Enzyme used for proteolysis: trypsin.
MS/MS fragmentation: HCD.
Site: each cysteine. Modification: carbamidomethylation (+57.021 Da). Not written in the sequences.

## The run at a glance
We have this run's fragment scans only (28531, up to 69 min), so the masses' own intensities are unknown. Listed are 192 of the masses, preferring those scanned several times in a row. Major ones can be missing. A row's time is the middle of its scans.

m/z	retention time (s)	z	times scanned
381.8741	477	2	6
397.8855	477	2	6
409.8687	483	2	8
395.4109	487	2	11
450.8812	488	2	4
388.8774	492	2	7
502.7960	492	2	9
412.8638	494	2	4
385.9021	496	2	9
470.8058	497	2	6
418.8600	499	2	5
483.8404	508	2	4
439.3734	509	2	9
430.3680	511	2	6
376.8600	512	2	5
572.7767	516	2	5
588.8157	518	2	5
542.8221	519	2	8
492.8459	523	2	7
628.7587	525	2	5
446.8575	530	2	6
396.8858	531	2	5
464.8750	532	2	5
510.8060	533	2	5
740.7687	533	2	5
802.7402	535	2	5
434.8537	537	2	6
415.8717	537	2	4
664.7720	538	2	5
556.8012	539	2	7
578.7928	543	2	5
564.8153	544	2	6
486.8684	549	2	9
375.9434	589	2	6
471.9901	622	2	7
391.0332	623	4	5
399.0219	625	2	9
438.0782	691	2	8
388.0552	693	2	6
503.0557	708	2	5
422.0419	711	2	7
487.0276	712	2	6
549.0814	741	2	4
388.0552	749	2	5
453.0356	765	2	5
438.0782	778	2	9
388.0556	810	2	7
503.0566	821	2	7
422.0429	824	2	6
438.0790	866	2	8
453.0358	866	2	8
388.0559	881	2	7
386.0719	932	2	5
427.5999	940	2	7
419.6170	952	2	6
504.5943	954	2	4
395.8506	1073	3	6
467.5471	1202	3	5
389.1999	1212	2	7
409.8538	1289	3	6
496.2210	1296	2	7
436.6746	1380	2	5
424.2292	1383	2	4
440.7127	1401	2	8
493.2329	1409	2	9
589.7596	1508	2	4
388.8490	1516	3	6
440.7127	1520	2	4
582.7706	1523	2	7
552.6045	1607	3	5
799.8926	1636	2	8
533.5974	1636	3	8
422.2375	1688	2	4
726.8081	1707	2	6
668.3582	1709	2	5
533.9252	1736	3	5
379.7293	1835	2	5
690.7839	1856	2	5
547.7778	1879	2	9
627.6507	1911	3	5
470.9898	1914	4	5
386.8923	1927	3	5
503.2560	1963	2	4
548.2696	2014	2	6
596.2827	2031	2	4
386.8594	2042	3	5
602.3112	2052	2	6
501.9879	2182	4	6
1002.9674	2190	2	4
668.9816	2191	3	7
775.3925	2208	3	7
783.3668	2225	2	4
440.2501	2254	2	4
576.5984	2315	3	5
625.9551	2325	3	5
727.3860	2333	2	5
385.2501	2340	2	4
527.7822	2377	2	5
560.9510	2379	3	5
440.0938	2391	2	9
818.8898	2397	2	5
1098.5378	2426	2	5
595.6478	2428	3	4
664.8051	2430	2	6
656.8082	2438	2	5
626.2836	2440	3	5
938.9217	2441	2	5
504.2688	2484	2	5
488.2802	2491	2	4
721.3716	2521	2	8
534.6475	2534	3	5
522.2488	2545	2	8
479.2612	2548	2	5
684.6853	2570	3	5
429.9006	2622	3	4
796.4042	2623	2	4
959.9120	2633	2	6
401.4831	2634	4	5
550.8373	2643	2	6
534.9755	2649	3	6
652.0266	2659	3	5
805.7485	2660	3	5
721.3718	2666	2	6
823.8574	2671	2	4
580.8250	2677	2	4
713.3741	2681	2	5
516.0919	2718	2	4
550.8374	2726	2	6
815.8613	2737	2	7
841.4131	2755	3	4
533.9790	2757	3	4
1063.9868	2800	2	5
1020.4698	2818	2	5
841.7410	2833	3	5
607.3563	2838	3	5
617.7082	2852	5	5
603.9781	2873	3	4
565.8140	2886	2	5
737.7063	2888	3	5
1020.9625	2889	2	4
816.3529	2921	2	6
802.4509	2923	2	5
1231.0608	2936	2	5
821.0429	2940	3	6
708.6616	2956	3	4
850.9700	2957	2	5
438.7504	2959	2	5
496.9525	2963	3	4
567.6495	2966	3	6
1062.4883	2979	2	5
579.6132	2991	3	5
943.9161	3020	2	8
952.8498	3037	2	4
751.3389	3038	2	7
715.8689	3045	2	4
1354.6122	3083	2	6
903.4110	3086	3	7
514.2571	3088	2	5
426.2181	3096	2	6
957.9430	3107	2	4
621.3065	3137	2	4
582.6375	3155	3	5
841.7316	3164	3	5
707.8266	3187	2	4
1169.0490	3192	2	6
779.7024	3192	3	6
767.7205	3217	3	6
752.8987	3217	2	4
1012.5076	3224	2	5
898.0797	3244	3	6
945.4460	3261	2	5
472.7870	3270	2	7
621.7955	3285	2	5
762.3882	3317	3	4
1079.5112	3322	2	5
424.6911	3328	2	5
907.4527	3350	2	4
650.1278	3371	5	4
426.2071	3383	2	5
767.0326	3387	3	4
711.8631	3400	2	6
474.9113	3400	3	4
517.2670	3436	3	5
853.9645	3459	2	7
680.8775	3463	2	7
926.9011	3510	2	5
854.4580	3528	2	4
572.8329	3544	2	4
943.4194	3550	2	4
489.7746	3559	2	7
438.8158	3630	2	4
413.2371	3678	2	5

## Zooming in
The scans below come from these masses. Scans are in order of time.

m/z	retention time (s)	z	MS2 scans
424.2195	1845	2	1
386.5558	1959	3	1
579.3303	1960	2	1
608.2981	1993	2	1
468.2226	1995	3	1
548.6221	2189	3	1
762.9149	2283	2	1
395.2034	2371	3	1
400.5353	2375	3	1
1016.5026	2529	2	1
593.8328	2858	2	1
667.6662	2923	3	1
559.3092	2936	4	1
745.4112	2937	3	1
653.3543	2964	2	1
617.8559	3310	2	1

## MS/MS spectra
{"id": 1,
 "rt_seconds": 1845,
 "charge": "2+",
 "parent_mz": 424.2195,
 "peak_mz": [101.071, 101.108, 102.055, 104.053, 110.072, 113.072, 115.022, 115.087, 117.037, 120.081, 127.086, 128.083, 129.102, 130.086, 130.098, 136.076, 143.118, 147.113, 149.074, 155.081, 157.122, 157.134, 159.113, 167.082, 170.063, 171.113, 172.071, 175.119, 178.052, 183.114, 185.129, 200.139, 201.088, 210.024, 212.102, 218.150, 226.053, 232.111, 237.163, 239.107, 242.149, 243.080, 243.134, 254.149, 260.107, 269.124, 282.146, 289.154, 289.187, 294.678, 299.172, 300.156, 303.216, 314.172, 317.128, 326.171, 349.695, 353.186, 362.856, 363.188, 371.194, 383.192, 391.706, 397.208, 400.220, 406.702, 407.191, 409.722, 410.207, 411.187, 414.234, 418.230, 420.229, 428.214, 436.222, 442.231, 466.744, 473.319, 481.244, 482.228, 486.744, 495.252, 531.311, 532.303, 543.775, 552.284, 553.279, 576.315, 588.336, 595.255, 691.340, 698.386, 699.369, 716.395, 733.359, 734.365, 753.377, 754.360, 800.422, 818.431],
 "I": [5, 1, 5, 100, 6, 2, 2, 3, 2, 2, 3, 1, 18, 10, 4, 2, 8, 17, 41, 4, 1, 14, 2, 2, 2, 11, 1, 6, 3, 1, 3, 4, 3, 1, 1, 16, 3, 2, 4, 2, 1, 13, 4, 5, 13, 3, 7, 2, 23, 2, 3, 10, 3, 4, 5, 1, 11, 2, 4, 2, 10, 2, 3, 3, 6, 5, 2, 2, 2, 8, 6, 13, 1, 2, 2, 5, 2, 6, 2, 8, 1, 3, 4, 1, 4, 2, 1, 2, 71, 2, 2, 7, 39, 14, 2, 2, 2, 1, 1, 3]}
Best hit: MQGLEAAK [0.99]
Fragment assignments: 101.071 = imm Q | 101.108 = imm K | 102.055 = imm E | 104.053 = imm M | 129.102 = y1-H2O | 130.086 = y1-NH3 | 143.118 = GL-CO internal | 147.113 = y1 | 171.113 = GL internal | 200.139 = y2-H2O | 201.088 = EA internal | 218.150 = y2 | 232.111 = a2 | 243.080 = b2-NH3 | 243.134 = LE internal | 260.107 = b2 | 282.146 = GLE-H2O internal | 289.187 = y3 | 299.172 = QGL internal | 300.156 = GLE internal | 314.172 = LEA internal | 317.128 = b3 | 349.695 = y7-H2O²⁺ | 371.194 = GLEA internal | 400.220 = y4-H2O | 418.230 = y4 | 428.214 = QGLE internal | 531.311 = y5 | 588.336 = y6 | 698.386 = y7-H2O | 699.369 = y7-NH3 | 716.395 = y7

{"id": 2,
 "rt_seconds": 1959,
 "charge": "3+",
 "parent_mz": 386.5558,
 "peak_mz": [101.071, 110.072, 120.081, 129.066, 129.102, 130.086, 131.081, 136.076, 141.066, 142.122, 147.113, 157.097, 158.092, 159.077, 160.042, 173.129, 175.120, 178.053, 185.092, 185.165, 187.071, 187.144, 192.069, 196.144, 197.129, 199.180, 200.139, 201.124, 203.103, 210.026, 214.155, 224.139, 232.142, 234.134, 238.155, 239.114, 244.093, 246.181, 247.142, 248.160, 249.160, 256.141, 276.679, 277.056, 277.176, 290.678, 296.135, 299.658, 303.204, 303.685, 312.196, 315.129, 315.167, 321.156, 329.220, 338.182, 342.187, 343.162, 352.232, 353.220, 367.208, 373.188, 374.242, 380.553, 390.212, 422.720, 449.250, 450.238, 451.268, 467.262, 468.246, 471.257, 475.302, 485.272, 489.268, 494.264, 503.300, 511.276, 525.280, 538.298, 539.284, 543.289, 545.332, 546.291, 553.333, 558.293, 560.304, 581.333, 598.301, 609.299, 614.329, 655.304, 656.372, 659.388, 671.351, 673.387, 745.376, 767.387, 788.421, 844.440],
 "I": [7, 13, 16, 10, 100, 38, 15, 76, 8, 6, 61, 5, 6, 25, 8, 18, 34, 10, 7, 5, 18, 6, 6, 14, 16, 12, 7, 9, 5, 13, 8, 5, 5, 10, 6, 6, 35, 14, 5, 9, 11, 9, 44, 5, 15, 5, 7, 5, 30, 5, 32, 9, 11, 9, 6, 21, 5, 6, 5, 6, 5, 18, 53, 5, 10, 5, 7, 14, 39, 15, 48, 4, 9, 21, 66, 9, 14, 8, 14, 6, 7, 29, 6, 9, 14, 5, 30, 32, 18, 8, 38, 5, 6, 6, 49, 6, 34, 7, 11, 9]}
Best hit: QIKDIADAGVK [0.99]
Fragment assignments: 101.071 = a1 | 129.102 = y1-H2O | 130.086 = y1-NH3 | 147.113 = y1 | 214.155 = a2 | 224.139 = b2-H2O | 234.134 = b4-H2O²⁺ | 244.093 = DAG internal | 246.181 = y2 | 290.678 = b5-H2O²⁺ | 303.204 = y3 | 315.129 = ADAG internal | 343.162 = DAGV internal | 352.232 = b3-H2O | 353.220 = b3-NH3 | 374.242 = y4 | 380.553 = parent-H2O³⁺ | 467.262 = b4-H2O | 468.246 = b4-NH3 | 471.257 = y5-H2O | 485.272 = b4 | 489.268 = y5 | 560.304 = y6 | 581.333 = b5-NH3 | 673.387 = y7 | 767.387 = b7-NH3 | 788.421 = y8
Probable co-eluting peptide: KFNILGTHTK (3+), giving 248.160 = y2 | 390.212 = b3 | 503.300 = b4 | 543.289 = y5 | 656.372 = y6

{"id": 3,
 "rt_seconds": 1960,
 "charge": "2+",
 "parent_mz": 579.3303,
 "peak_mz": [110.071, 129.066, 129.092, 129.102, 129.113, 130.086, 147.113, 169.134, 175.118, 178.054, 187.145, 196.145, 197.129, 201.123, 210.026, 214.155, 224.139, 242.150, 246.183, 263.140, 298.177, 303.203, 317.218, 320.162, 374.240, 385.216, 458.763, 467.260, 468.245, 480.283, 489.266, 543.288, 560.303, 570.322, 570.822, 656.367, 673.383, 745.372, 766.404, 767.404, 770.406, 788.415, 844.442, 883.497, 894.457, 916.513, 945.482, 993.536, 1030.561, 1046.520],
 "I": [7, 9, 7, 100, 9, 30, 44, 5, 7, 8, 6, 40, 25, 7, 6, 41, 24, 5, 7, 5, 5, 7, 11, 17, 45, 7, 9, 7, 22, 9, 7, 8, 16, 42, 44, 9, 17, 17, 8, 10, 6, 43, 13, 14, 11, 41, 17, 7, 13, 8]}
The same neutral mass as scan 2, at another charge and at about the same time. Shared peaks include that scan's y1, y2, y3, y4, y5, y6, y7 and y8.
Best hit: QIKDIADAGVK [0.99]
Fragment assignments: 129.066 = AG internal | 129.102 = y1-H2O | 130.086 = y1-NH3 | 147.113 = y1 | 214.155 = a2 | 224.139 = b2-H2O | 242.150 = b2 | 246.183 = y2 | 303.203 = y3 | 374.240 = y4 | 458.763 = y9²⁺ | 467.260 = b4-H2O | 468.245 = b4-NH3 | 489.266 = y5 | 560.303 = y6 | 570.322 = parent-H2O²⁺ | 570.822 = parent-NH3²⁺ | 656.367 = y7-NH3 | 673.383 = y7 | 766.404 = b7-H2O | 770.406 = y8-H2O | 788.415 = y8 | 916.513 = y9 | 993.536 = b10-H2O

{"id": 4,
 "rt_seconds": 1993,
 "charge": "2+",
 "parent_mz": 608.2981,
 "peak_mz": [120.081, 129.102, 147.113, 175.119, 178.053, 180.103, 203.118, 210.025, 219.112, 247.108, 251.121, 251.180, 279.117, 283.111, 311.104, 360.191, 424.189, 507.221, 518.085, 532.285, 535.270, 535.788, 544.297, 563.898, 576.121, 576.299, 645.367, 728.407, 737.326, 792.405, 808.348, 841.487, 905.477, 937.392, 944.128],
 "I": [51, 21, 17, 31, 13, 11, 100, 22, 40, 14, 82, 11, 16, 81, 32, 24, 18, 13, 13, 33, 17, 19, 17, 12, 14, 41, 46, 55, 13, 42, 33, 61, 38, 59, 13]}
Best hit: M[Oxidation]YLM[Oxidation]LDNKR [0.99]
Fragment assignments: 175.119 = y1 | 247.108 = b2-CH4SO | 283.111 = a2 | 311.104 = b2 | 360.191 = b3-CH4SO | 424.189 = b3 | 532.285 = y4 | 576.299 = parent-CH4SO²⁺ | 645.367 = y5 | 728.407 = y6-CH4SO | 792.405 = y6 | 841.487 = y7-CH4SO | 905.477 = y7

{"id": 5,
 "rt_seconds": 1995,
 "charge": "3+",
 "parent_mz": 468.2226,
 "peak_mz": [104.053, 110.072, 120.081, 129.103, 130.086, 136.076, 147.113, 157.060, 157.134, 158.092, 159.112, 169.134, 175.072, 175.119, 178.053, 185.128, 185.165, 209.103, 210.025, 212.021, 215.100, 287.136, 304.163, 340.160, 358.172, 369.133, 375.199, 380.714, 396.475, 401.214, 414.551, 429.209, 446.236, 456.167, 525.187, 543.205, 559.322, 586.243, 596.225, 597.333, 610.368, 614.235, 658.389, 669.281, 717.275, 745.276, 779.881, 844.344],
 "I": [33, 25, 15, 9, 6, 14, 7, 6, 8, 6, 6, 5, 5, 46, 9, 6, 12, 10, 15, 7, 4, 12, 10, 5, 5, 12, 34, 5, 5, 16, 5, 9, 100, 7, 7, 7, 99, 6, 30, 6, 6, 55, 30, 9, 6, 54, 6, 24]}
Best hit: AHCSSAMVLAAER [0.99]
Fragment assignments: 104.053 = imm M | 110.072 = imm H | 157.060 = SS-H2O internal | 157.134 = LA-CO internal | 158.092 = y1-NH3 | 175.072 = SS internal | 175.119 = y1 | 185.128 = LA internal | 209.103 = b2 | 287.136 = y2-NH3 | 304.163 = y2 | 358.172 = y3-NH3 | 369.133 = b3 | 375.199 = y3 | 429.209 = y4-NH3 | 446.236 = y4 | 456.167 = b4 | 525.187 = b5-H2O | 559.322 = y5 | 586.243 = a6 | 596.225 = b6-H2O | 614.235 = b6 | 658.389 = y6 | 745.276 = b7 | 844.344 = b8

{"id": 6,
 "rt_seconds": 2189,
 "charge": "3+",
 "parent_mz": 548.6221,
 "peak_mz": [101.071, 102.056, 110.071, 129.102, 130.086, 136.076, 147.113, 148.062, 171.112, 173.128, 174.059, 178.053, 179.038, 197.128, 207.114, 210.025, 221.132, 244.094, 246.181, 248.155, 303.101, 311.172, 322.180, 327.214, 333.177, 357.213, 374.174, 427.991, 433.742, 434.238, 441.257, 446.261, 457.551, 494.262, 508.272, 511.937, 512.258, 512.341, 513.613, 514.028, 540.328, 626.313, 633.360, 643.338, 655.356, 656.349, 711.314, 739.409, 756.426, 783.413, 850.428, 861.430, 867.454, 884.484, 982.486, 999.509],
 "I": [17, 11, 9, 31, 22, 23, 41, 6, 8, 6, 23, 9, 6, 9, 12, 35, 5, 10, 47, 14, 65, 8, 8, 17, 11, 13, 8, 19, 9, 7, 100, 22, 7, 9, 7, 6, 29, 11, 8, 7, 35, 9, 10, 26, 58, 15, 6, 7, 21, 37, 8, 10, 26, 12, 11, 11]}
Best hit: unassigned

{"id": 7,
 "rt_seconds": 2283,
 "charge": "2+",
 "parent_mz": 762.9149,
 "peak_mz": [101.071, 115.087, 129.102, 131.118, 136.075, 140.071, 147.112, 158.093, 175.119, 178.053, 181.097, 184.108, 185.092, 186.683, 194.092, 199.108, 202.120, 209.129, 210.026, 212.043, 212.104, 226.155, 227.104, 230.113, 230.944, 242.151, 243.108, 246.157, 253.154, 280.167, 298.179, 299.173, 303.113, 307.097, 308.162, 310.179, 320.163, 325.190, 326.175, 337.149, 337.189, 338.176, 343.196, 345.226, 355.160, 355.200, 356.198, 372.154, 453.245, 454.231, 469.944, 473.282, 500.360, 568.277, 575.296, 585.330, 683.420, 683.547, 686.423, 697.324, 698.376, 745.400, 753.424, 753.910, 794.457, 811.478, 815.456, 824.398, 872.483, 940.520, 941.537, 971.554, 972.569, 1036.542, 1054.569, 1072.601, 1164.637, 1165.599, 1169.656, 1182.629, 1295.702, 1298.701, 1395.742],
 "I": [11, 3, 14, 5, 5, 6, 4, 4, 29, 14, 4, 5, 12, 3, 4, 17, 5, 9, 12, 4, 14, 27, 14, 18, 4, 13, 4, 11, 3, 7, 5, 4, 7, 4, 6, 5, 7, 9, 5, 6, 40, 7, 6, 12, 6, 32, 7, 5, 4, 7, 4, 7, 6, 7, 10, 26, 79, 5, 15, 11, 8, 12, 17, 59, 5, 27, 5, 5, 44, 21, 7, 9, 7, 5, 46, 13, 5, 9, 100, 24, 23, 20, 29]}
Best hit: QTLQNEQPLQVAR [0.90]
Fragment assignments: 101.071 = a1 | 158.093 = y1-NH3 | 175.119 = y1 | 202.120 = a2 | 212.104 = b2-H2O | 230.113 = b2 | 242.151 = LQ internal | 243.108 = QN internal | 246.157 = y2 | 299.173 = QVA internal | 325.190 = b3-H2O | 326.175 = b3-NH3 | 337.149 = EQP-H2O internal | 343.196 = b3 | 345.226 = y3 | 355.160 = EQP internal | 372.154 = QNE internal | 453.245 = b4-H2O | 454.231 = b4-NH3 | 473.282 = y4 | 568.277 = b5-NH3 | 683.420 = y6 | 697.324 = b6-NH3 | 753.910 = parent-H2O²⁺ | 794.457 = y7-NH3 | 811.478 = y7 | 824.398 = b7-H2O | 940.520 = y8 | 1036.542 = y9-H2O | 1054.569 = y9 | 1165.599 = y10-NH3 | 1182.629 = y10 | 1295.702 = y11
Probable co-eluting peptide: KPEPTVGEGEVLIR (2+), giving 226.155 = b2 | 355.200 = b3 | 500.360 = y4 | 686.423 = y6 | 815.456 = y7 | 872.483 = y8 | 971.554 = y9 | 1072.601 = y10 | 1169.656 = y11 | 1298.701 = y12 | 1395.742 = y13

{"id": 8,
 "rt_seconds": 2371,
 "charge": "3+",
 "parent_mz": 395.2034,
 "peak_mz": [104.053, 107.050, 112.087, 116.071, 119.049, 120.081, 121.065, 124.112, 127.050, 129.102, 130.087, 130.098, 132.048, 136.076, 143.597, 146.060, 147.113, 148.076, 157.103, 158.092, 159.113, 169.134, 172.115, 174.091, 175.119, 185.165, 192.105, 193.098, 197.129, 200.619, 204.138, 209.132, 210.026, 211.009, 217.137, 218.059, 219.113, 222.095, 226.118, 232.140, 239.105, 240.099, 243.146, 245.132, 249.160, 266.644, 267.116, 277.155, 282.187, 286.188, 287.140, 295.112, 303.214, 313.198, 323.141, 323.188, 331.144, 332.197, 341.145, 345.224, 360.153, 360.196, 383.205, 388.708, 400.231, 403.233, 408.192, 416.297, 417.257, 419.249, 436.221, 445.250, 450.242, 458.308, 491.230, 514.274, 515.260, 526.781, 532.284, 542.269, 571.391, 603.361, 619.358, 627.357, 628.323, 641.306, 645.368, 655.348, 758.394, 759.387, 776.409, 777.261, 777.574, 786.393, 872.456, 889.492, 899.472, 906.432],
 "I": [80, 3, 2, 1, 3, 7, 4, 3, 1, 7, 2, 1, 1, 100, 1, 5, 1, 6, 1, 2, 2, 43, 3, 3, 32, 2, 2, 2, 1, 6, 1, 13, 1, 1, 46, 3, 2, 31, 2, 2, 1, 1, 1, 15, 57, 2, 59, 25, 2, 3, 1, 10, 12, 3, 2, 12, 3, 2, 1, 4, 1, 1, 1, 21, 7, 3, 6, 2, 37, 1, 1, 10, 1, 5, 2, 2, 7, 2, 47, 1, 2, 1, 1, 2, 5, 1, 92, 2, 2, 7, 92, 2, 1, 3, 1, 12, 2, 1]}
Against scan 4, the neutral mass is about 31.99 Da lighter. The peaks in common include scan 4's y1, y4 and y5.
Best hit: MYLMLDNKR [0.99]
Fragment assignments: 104.053 = imm M | 112.087 = imm R-NH3 | 136.076 = imm Y | 143.597 = y2-NH3²⁺ | 158.092 = y1-NH3 | 175.119 = y1 | 200.619 = y3-NH3²⁺ | 209.132 = y3²⁺ | 217.137 = LM-CO internal | 243.146 = NK internal | 245.132 = LM internal | 249.160 = YL-CO internal | 266.644 = y4²⁺ | 267.116 = a2 | 277.155 = YL internal | 286.188 = y2-NH3 | 295.112 = b2 | 303.214 = y2 | 323.188 = y5²⁺ | 388.708 = y6²⁺ | 400.231 = y3-NH3 | 408.192 = b3 | 417.257 = y3 | 445.250 = y7²⁺ | 514.274 = y4-H2O | 515.260 = y4-NH3 | 526.781 = y8²⁺ | 532.284 = y4 | 627.357 = y5-H2O | 645.368 = y5 | 758.394 = y6-H2O | 759.387 = y6-NH3 | 776.409 = y6 | 889.492 = y7

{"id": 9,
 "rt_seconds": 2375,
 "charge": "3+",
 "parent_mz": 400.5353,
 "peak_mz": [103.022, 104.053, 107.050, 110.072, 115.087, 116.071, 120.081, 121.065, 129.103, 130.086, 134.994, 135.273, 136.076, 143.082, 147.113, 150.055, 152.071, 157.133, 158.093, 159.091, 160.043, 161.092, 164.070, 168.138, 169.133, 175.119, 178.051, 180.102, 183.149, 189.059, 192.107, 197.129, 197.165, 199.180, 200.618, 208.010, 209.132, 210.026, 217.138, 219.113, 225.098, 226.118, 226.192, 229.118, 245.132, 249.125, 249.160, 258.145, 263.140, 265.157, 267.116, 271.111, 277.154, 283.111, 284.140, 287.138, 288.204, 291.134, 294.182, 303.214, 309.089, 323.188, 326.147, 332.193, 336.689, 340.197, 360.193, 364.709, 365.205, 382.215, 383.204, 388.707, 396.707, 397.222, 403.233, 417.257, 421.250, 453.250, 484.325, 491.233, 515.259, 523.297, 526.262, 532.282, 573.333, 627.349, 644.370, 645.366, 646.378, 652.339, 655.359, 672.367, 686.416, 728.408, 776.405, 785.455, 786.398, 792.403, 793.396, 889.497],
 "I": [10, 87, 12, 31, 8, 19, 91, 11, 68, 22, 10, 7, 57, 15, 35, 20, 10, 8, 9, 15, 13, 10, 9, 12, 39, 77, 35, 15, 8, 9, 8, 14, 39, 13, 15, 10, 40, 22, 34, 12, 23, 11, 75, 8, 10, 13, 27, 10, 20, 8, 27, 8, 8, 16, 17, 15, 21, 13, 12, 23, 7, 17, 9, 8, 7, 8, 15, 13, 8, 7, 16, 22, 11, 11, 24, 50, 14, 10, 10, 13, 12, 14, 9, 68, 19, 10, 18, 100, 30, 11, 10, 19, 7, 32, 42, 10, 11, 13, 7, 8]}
Relative to scan 4, this peptide measures about 16.00 Da lighter. Shared peaks include scan 4's y1, y4 and y5. Shifted by that mass: scan 4's y6 to 776.405, y7 to 889.497.
Best hit: M[Oxidation]YLMLDNKR [0.70] / MYLM[Oxidation]LDNKR [0.30]
Too few site-determining ions to place the modification firmly.
Fragment assignments, assuming the first: 104.053 = imm M | 136.076 = imm Y | 158.093 = y1-NH3 | 175.119 = y1 | 200.618 = y3-NH3²⁺ | 209.132 = y3²⁺ | 283.111 = a2 | 303.214 = y2 | 323.188 = y5²⁺ | 360.193 = b3-CH4SO | 388.707 = y6²⁺ | 417.257 = y3 | 491.233 = b4-CH4SO | 515.259 = y4-NH3 | 532.282 = y4 | 645.366 = y5 | 776.405 = y6 | 889.497 = y7

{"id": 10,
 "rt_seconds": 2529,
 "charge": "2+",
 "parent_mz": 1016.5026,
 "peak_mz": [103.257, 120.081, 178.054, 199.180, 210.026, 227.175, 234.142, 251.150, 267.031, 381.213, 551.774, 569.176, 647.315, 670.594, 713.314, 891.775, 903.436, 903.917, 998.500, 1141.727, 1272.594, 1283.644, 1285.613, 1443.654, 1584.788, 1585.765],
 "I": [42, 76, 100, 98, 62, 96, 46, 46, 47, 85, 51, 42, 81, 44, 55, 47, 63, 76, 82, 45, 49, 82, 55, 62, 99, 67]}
Best hit: LLFSQCGEVTHIHEFSK [0.99]
Fragment assignments: 120.081 = imm F | 199.180 = a2 | 227.175 = b2 | 234.142 = y2 | 251.150 = HI internal | 381.213 = y3 | 647.315 = y5 | 998.500 = y8 | 1272.594 = b11 | 1283.644 = y11 | 1443.654 = y12

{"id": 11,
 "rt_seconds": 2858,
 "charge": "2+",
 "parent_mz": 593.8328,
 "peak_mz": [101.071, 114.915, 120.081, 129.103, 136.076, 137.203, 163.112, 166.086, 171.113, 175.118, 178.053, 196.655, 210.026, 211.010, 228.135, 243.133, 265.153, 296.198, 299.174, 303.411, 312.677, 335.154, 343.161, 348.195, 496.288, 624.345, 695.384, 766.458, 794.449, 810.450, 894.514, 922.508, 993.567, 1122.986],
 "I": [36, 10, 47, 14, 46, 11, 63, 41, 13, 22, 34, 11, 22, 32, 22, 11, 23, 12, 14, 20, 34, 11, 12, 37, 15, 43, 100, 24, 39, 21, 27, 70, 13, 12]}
Best hit: REPIQAVQVF [0.99]
Fragment assignments: 101.071 = imm Q | 120.081 = imm F | 166.086 = y1 | 171.113 = AV internal | 228.135 = VQ internal | 265.153 = y2 | 299.174 = QAV internal | 312.677 = b5²⁺ | 348.195 = b6²⁺ | 496.288 = b4 | 624.345 = b5 | 695.384 = b6 | 766.458 = a7 | 794.449 = b7 | 894.514 = a8 | 922.508 = b8

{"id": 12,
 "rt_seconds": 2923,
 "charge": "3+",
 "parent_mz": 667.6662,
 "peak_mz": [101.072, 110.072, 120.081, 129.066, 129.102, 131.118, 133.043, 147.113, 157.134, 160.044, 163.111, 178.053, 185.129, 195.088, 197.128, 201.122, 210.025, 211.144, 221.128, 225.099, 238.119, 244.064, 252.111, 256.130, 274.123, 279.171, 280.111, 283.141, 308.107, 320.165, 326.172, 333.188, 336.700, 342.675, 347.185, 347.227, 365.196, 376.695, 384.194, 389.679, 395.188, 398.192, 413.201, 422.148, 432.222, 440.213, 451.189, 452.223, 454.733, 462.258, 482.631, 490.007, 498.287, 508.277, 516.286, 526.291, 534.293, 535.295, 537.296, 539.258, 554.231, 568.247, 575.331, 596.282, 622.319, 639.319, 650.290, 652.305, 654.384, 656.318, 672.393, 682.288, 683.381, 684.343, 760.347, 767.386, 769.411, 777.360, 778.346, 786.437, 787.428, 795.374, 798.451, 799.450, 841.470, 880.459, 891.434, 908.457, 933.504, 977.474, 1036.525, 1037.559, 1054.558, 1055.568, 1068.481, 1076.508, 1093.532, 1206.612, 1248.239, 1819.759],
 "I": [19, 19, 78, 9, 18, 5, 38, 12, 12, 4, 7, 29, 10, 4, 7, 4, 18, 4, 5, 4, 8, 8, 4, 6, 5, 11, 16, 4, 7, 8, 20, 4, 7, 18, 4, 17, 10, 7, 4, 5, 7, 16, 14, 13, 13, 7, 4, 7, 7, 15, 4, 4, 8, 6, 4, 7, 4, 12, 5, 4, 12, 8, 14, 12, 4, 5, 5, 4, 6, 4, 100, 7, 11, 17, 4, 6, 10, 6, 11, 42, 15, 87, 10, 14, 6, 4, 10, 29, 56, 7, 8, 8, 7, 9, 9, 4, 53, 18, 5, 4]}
Best hit: LNHSSGAQICFNPLDSLK [0.99]
Fragment assignments: 101.072 = imm Q | 110.072 = imm H | 120.081 = imm F | 129.066 = GA internal | 129.102 = y1-H2O | 133.043 = imm C(cam) | 147.113 = y1 | 201.122 = SL internal | 211.144 = PL internal | 225.099 = HS internal | 252.111 = NH internal | 274.123 = IC internal | 279.171 = y5-H2O²⁺ | 280.111 = CF-CO internal | 308.107 = CF internal | 326.172 = PLD internal | 336.700 = y6²⁺ | 347.185 = b3-H2O | 347.227 = y3 | 365.196 = b3 | 389.679 = b8-NH3²⁺ | 398.192 = b8²⁺ | 413.201 = PLDS internal | 422.148 = CFN internal | 440.213 = NPLD internal | 452.223 = b4 | 454.733 = b9²⁺ | 462.258 = y4 | 526.291 = PLDSL internal | 539.258 = b5 | 575.331 = y5 | 596.282 = b6 | 650.290 = b7-NH3 | 654.384 = y6-H2O | 672.393 = y6 | 769.411 = y7-NH3 | 777.360 = b8-H2O | 778.346 = b8-NH3 | 786.437 = y7 | 795.374 = b8 | 880.459 = a9 | 891.434 = b9-NH3 | 908.457 = b9 | 933.504 = y8 | 1068.481 = b10 | 1076.508 = y9-NH3 | 1093.532 = y9 | 1206.612 = y10

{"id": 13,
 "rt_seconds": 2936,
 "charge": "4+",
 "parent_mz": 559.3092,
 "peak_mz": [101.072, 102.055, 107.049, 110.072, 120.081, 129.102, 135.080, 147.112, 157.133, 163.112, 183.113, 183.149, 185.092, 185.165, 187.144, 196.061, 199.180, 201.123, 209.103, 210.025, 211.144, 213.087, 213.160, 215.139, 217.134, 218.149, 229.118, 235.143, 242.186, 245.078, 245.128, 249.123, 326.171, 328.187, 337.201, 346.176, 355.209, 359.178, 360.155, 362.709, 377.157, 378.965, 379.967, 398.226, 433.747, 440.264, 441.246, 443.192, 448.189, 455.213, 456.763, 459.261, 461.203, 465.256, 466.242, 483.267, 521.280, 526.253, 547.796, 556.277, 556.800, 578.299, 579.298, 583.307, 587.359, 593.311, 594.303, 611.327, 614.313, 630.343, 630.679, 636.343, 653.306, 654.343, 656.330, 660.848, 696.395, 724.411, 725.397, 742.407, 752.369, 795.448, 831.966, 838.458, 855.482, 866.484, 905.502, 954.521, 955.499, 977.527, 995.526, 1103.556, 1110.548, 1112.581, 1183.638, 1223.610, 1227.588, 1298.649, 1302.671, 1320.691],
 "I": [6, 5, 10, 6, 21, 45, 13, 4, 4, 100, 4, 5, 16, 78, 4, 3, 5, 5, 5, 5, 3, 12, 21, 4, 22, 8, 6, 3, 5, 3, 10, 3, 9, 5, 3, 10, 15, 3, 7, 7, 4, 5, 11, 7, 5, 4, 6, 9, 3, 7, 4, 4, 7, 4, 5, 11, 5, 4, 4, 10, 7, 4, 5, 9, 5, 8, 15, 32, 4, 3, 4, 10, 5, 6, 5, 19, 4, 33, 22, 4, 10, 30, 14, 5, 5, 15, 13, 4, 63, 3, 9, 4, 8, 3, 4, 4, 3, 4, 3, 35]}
Best hit: VLDPFTIKPLDEAAIQQHAK [0.99]
Fragment assignments: 101.072 = imm Q | 102.055 = imm E | 110.072 = imm H | 120.081 = imm F | 129.102 = y1-H2O | 147.112 = y1 | 183.149 = PL-CO internal | 185.092 = DP-CO internal | 185.165 = a2 | 187.144 = TI-CO internal | 201.123 = y2-NH3 | 209.103 = HA internal | 211.144 = PL internal | 213.087 = DP internal | 213.160 = b2 | 215.139 = TI internal | 217.134 = PF-CO internal | 218.149 = y2 | 229.118 = LD internal | 242.186 = IK internal | 245.078 = DE internal | 245.128 = PF internal | 249.123 = FT internal | 326.171 = LDP internal | 328.187 = b3 | 337.201 = y3-H2O | 346.176 = PFT internal | 355.209 = y3 | 360.155 = DPF internal | 362.709 = y6²⁺ | 398.226 = y7²⁺ | 433.747 = y8²⁺ | 441.246 = AIQQ internal | 455.213 = PLDE internal | 459.261 = PFTI internal | 461.203 = DPFT internal | 465.256 = y4-H2O | 466.242 = y4-NH3 | 483.267 = y4 | 526.253 = PLDEA internal | 587.359 = PFTIK internal | 594.303 = y5-NH3 | 611.327 = y5 | 660.848 = y12²⁺ | 724.411 = y6 | 795.448 = y7 | 831.966 = y15²⁺ | 866.484 = y8 | 905.502 = y16²⁺ | 995.526 = y9 | 1110.548 = y10 | 1302.671 = y12-H2O | 1320.691 = y12

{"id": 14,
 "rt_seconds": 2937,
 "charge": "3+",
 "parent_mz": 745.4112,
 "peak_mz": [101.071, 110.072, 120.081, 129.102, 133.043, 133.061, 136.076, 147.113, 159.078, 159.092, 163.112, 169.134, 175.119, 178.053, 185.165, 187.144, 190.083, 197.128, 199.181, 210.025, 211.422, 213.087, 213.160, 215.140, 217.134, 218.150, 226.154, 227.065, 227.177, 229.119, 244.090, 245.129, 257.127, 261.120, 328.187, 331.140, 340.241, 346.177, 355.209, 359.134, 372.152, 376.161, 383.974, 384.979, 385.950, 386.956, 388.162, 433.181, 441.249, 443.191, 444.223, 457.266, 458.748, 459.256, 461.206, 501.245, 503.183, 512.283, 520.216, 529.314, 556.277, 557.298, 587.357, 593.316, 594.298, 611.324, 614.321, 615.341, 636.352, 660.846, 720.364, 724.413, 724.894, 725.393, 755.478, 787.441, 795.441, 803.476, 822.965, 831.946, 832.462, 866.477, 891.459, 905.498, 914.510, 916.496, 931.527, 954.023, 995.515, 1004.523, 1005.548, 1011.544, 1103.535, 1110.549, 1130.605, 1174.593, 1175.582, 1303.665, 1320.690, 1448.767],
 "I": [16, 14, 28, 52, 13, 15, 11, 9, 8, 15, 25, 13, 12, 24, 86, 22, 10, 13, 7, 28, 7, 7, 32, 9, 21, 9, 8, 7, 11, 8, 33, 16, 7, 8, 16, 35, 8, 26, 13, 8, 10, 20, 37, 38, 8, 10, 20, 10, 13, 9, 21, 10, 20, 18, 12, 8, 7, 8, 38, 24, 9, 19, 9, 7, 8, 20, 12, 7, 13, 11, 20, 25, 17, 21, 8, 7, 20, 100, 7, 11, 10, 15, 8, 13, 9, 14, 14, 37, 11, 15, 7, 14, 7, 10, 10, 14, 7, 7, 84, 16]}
Same neutral mass as scan 13, in a different charge state and at about the same time. Shared peaks include that scan's y6, y7, y8, y9, y10, y12, y12²⁺ and y16²⁺.
Best hit: VLDPFTIKPLDEAAIQQHAK [0.99]
Fragment assignments: 101.071 = imm Q | 110.072 = imm H | 120.081 = imm F | 129.102 = y1-H2O | 147.113 = y1 | 185.165 = a2 | 213.160 = b2 | 218.150 = y2 | 328.187 = b3 | 346.177 = PFT internal | 355.209 = y3 | 461.206 = DPFT internal | 587.357 = PFTIK internal | 594.298 = y5-NH3 | 611.324 = y5 | 636.352 = y17³⁺ | 660.846 = y12²⁺ | 724.413 = y6 | 724.894 = y13²⁺ | 725.393 = y13²⁺ iso1 | 795.441 = y7 | 822.965 = y15-H2O²⁺ | 831.946 = y15²⁺ | 866.477 = y8 | 905.498 = y16²⁺ | 954.023 = y17²⁺ | 995.515 = y9 | 1011.544 = y18²⁺ | 1110.549 = y10 | 1303.665 = y12-NH3 | 1320.690 = y12 | 1448.767 = y13

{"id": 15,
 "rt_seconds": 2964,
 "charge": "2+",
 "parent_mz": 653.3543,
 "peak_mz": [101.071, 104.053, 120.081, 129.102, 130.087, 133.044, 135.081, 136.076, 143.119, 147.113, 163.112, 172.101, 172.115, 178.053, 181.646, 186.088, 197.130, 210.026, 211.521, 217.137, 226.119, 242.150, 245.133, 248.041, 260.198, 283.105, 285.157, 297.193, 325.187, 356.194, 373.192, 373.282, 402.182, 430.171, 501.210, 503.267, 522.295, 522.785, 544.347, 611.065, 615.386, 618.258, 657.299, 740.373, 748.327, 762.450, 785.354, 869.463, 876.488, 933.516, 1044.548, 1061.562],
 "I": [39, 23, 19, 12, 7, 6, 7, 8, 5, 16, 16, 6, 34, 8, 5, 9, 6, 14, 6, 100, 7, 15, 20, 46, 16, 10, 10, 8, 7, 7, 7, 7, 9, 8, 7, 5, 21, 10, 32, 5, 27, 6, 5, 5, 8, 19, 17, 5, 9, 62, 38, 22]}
Best hit: MLQGNFAGNLLK [0.99]
Fragment assignments: 101.071 = imm Q | 104.053 = imm M | 120.081 = imm F | 129.102 = y1-H2O | 130.087 = y1-NH3 | 147.113 = y1 | 186.088 = QG internal | 217.137 = a2 | 242.150 = LQ internal | 245.133 = b2 | 260.198 = y2 | 285.157 = GNL internal | 356.194 = AGNL internal | 373.192 = b3 | 373.282 = y3 | 522.785 = y10-NH3²⁺ | 544.347 = y5 | 615.386 = y6 | 762.450 = y7 | 876.488 = y8 | 933.516 = y9 | 1044.548 = y10-NH3

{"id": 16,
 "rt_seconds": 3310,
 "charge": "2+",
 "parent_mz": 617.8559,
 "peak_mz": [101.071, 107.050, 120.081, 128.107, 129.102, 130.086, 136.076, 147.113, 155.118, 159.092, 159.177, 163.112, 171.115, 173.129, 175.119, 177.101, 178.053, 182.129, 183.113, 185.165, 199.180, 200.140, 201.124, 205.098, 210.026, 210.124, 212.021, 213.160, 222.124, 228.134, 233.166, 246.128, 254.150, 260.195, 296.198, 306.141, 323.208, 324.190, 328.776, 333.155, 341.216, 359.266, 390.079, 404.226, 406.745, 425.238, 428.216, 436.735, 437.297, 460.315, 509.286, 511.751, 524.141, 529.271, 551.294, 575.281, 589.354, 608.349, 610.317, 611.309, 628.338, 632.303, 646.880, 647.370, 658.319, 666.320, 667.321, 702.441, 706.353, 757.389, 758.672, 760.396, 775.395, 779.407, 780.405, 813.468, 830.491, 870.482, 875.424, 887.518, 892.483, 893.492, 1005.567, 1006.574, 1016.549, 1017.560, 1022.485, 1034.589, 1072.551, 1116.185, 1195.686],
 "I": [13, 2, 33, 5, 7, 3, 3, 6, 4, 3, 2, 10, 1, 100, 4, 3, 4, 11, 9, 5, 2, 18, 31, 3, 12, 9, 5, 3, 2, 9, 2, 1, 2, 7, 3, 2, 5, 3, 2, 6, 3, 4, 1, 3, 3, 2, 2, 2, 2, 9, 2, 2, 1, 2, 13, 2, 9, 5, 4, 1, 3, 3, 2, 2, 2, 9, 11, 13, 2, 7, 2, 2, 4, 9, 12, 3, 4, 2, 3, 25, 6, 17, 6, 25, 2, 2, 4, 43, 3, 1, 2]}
Best hit: TVFGQLETVLK [0.99]
Fragment assignments: 101.071 = imm Q | 120.081 = imm F | 129.102 = y1-H2O | 130.086 = y1-NH3 | 147.113 = y1 | 173.129 = a2 | 177.101 = FG-CO internal | 183.113 = b2-H2O | 201.124 = b2 | 205.098 = FG internal | 260.195 = y2 | 333.155 = FGQ internal | 359.266 = y3 | 406.745 = y7-H2O²⁺ | 428.216 = GQLE internal | 460.315 = y4 | 509.286 = y9-NH3²⁺ | 589.354 = y5 | 628.338 = b6-H2O | 702.441 = y6 | 757.389 = b7-H2O | 775.395 = b7 | 813.468 = y7-NH3 | 830.491 = y7 | 870.482 = y8-NH3 | 887.518 = y8 | 1017.560 = y9-NH3 | 1034.589 = y9
Probable co-eluting peptide: VLFDKDVNER (2+), giving 175.119 = y1 | 213.160 = b2 | 632.303 = y5 | 760.396 = y6 | 875.424 = y7 | 1022.485 = y8

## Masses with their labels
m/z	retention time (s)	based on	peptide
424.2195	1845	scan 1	MQGLEAAK
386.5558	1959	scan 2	QIKDIADAGVK
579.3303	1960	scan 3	QIKDIADAGVK
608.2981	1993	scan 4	M[Oxidation]YLM[Oxidation]LDNKR
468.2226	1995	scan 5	AHCSSAMVLAAER
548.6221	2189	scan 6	unassigned
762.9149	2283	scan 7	QTLQNEQPLQVAR
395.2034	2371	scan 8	MYLMLDNKR
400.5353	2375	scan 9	M[Oxidation]YLMLDNKR (site uncertain)
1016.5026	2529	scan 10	LLFSQCGEVTHIHEFSK
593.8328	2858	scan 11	REPIQAVQVF
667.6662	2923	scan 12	LNHSSGAQICFNPLDSLK
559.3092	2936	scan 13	VLDPFTIKPLDEAAIQQHAK
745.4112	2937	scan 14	VLDPFTIKPLDEAAIQQHAK
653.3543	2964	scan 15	MLQGNFAGNLLK
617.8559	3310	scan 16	TVFGQLETVLK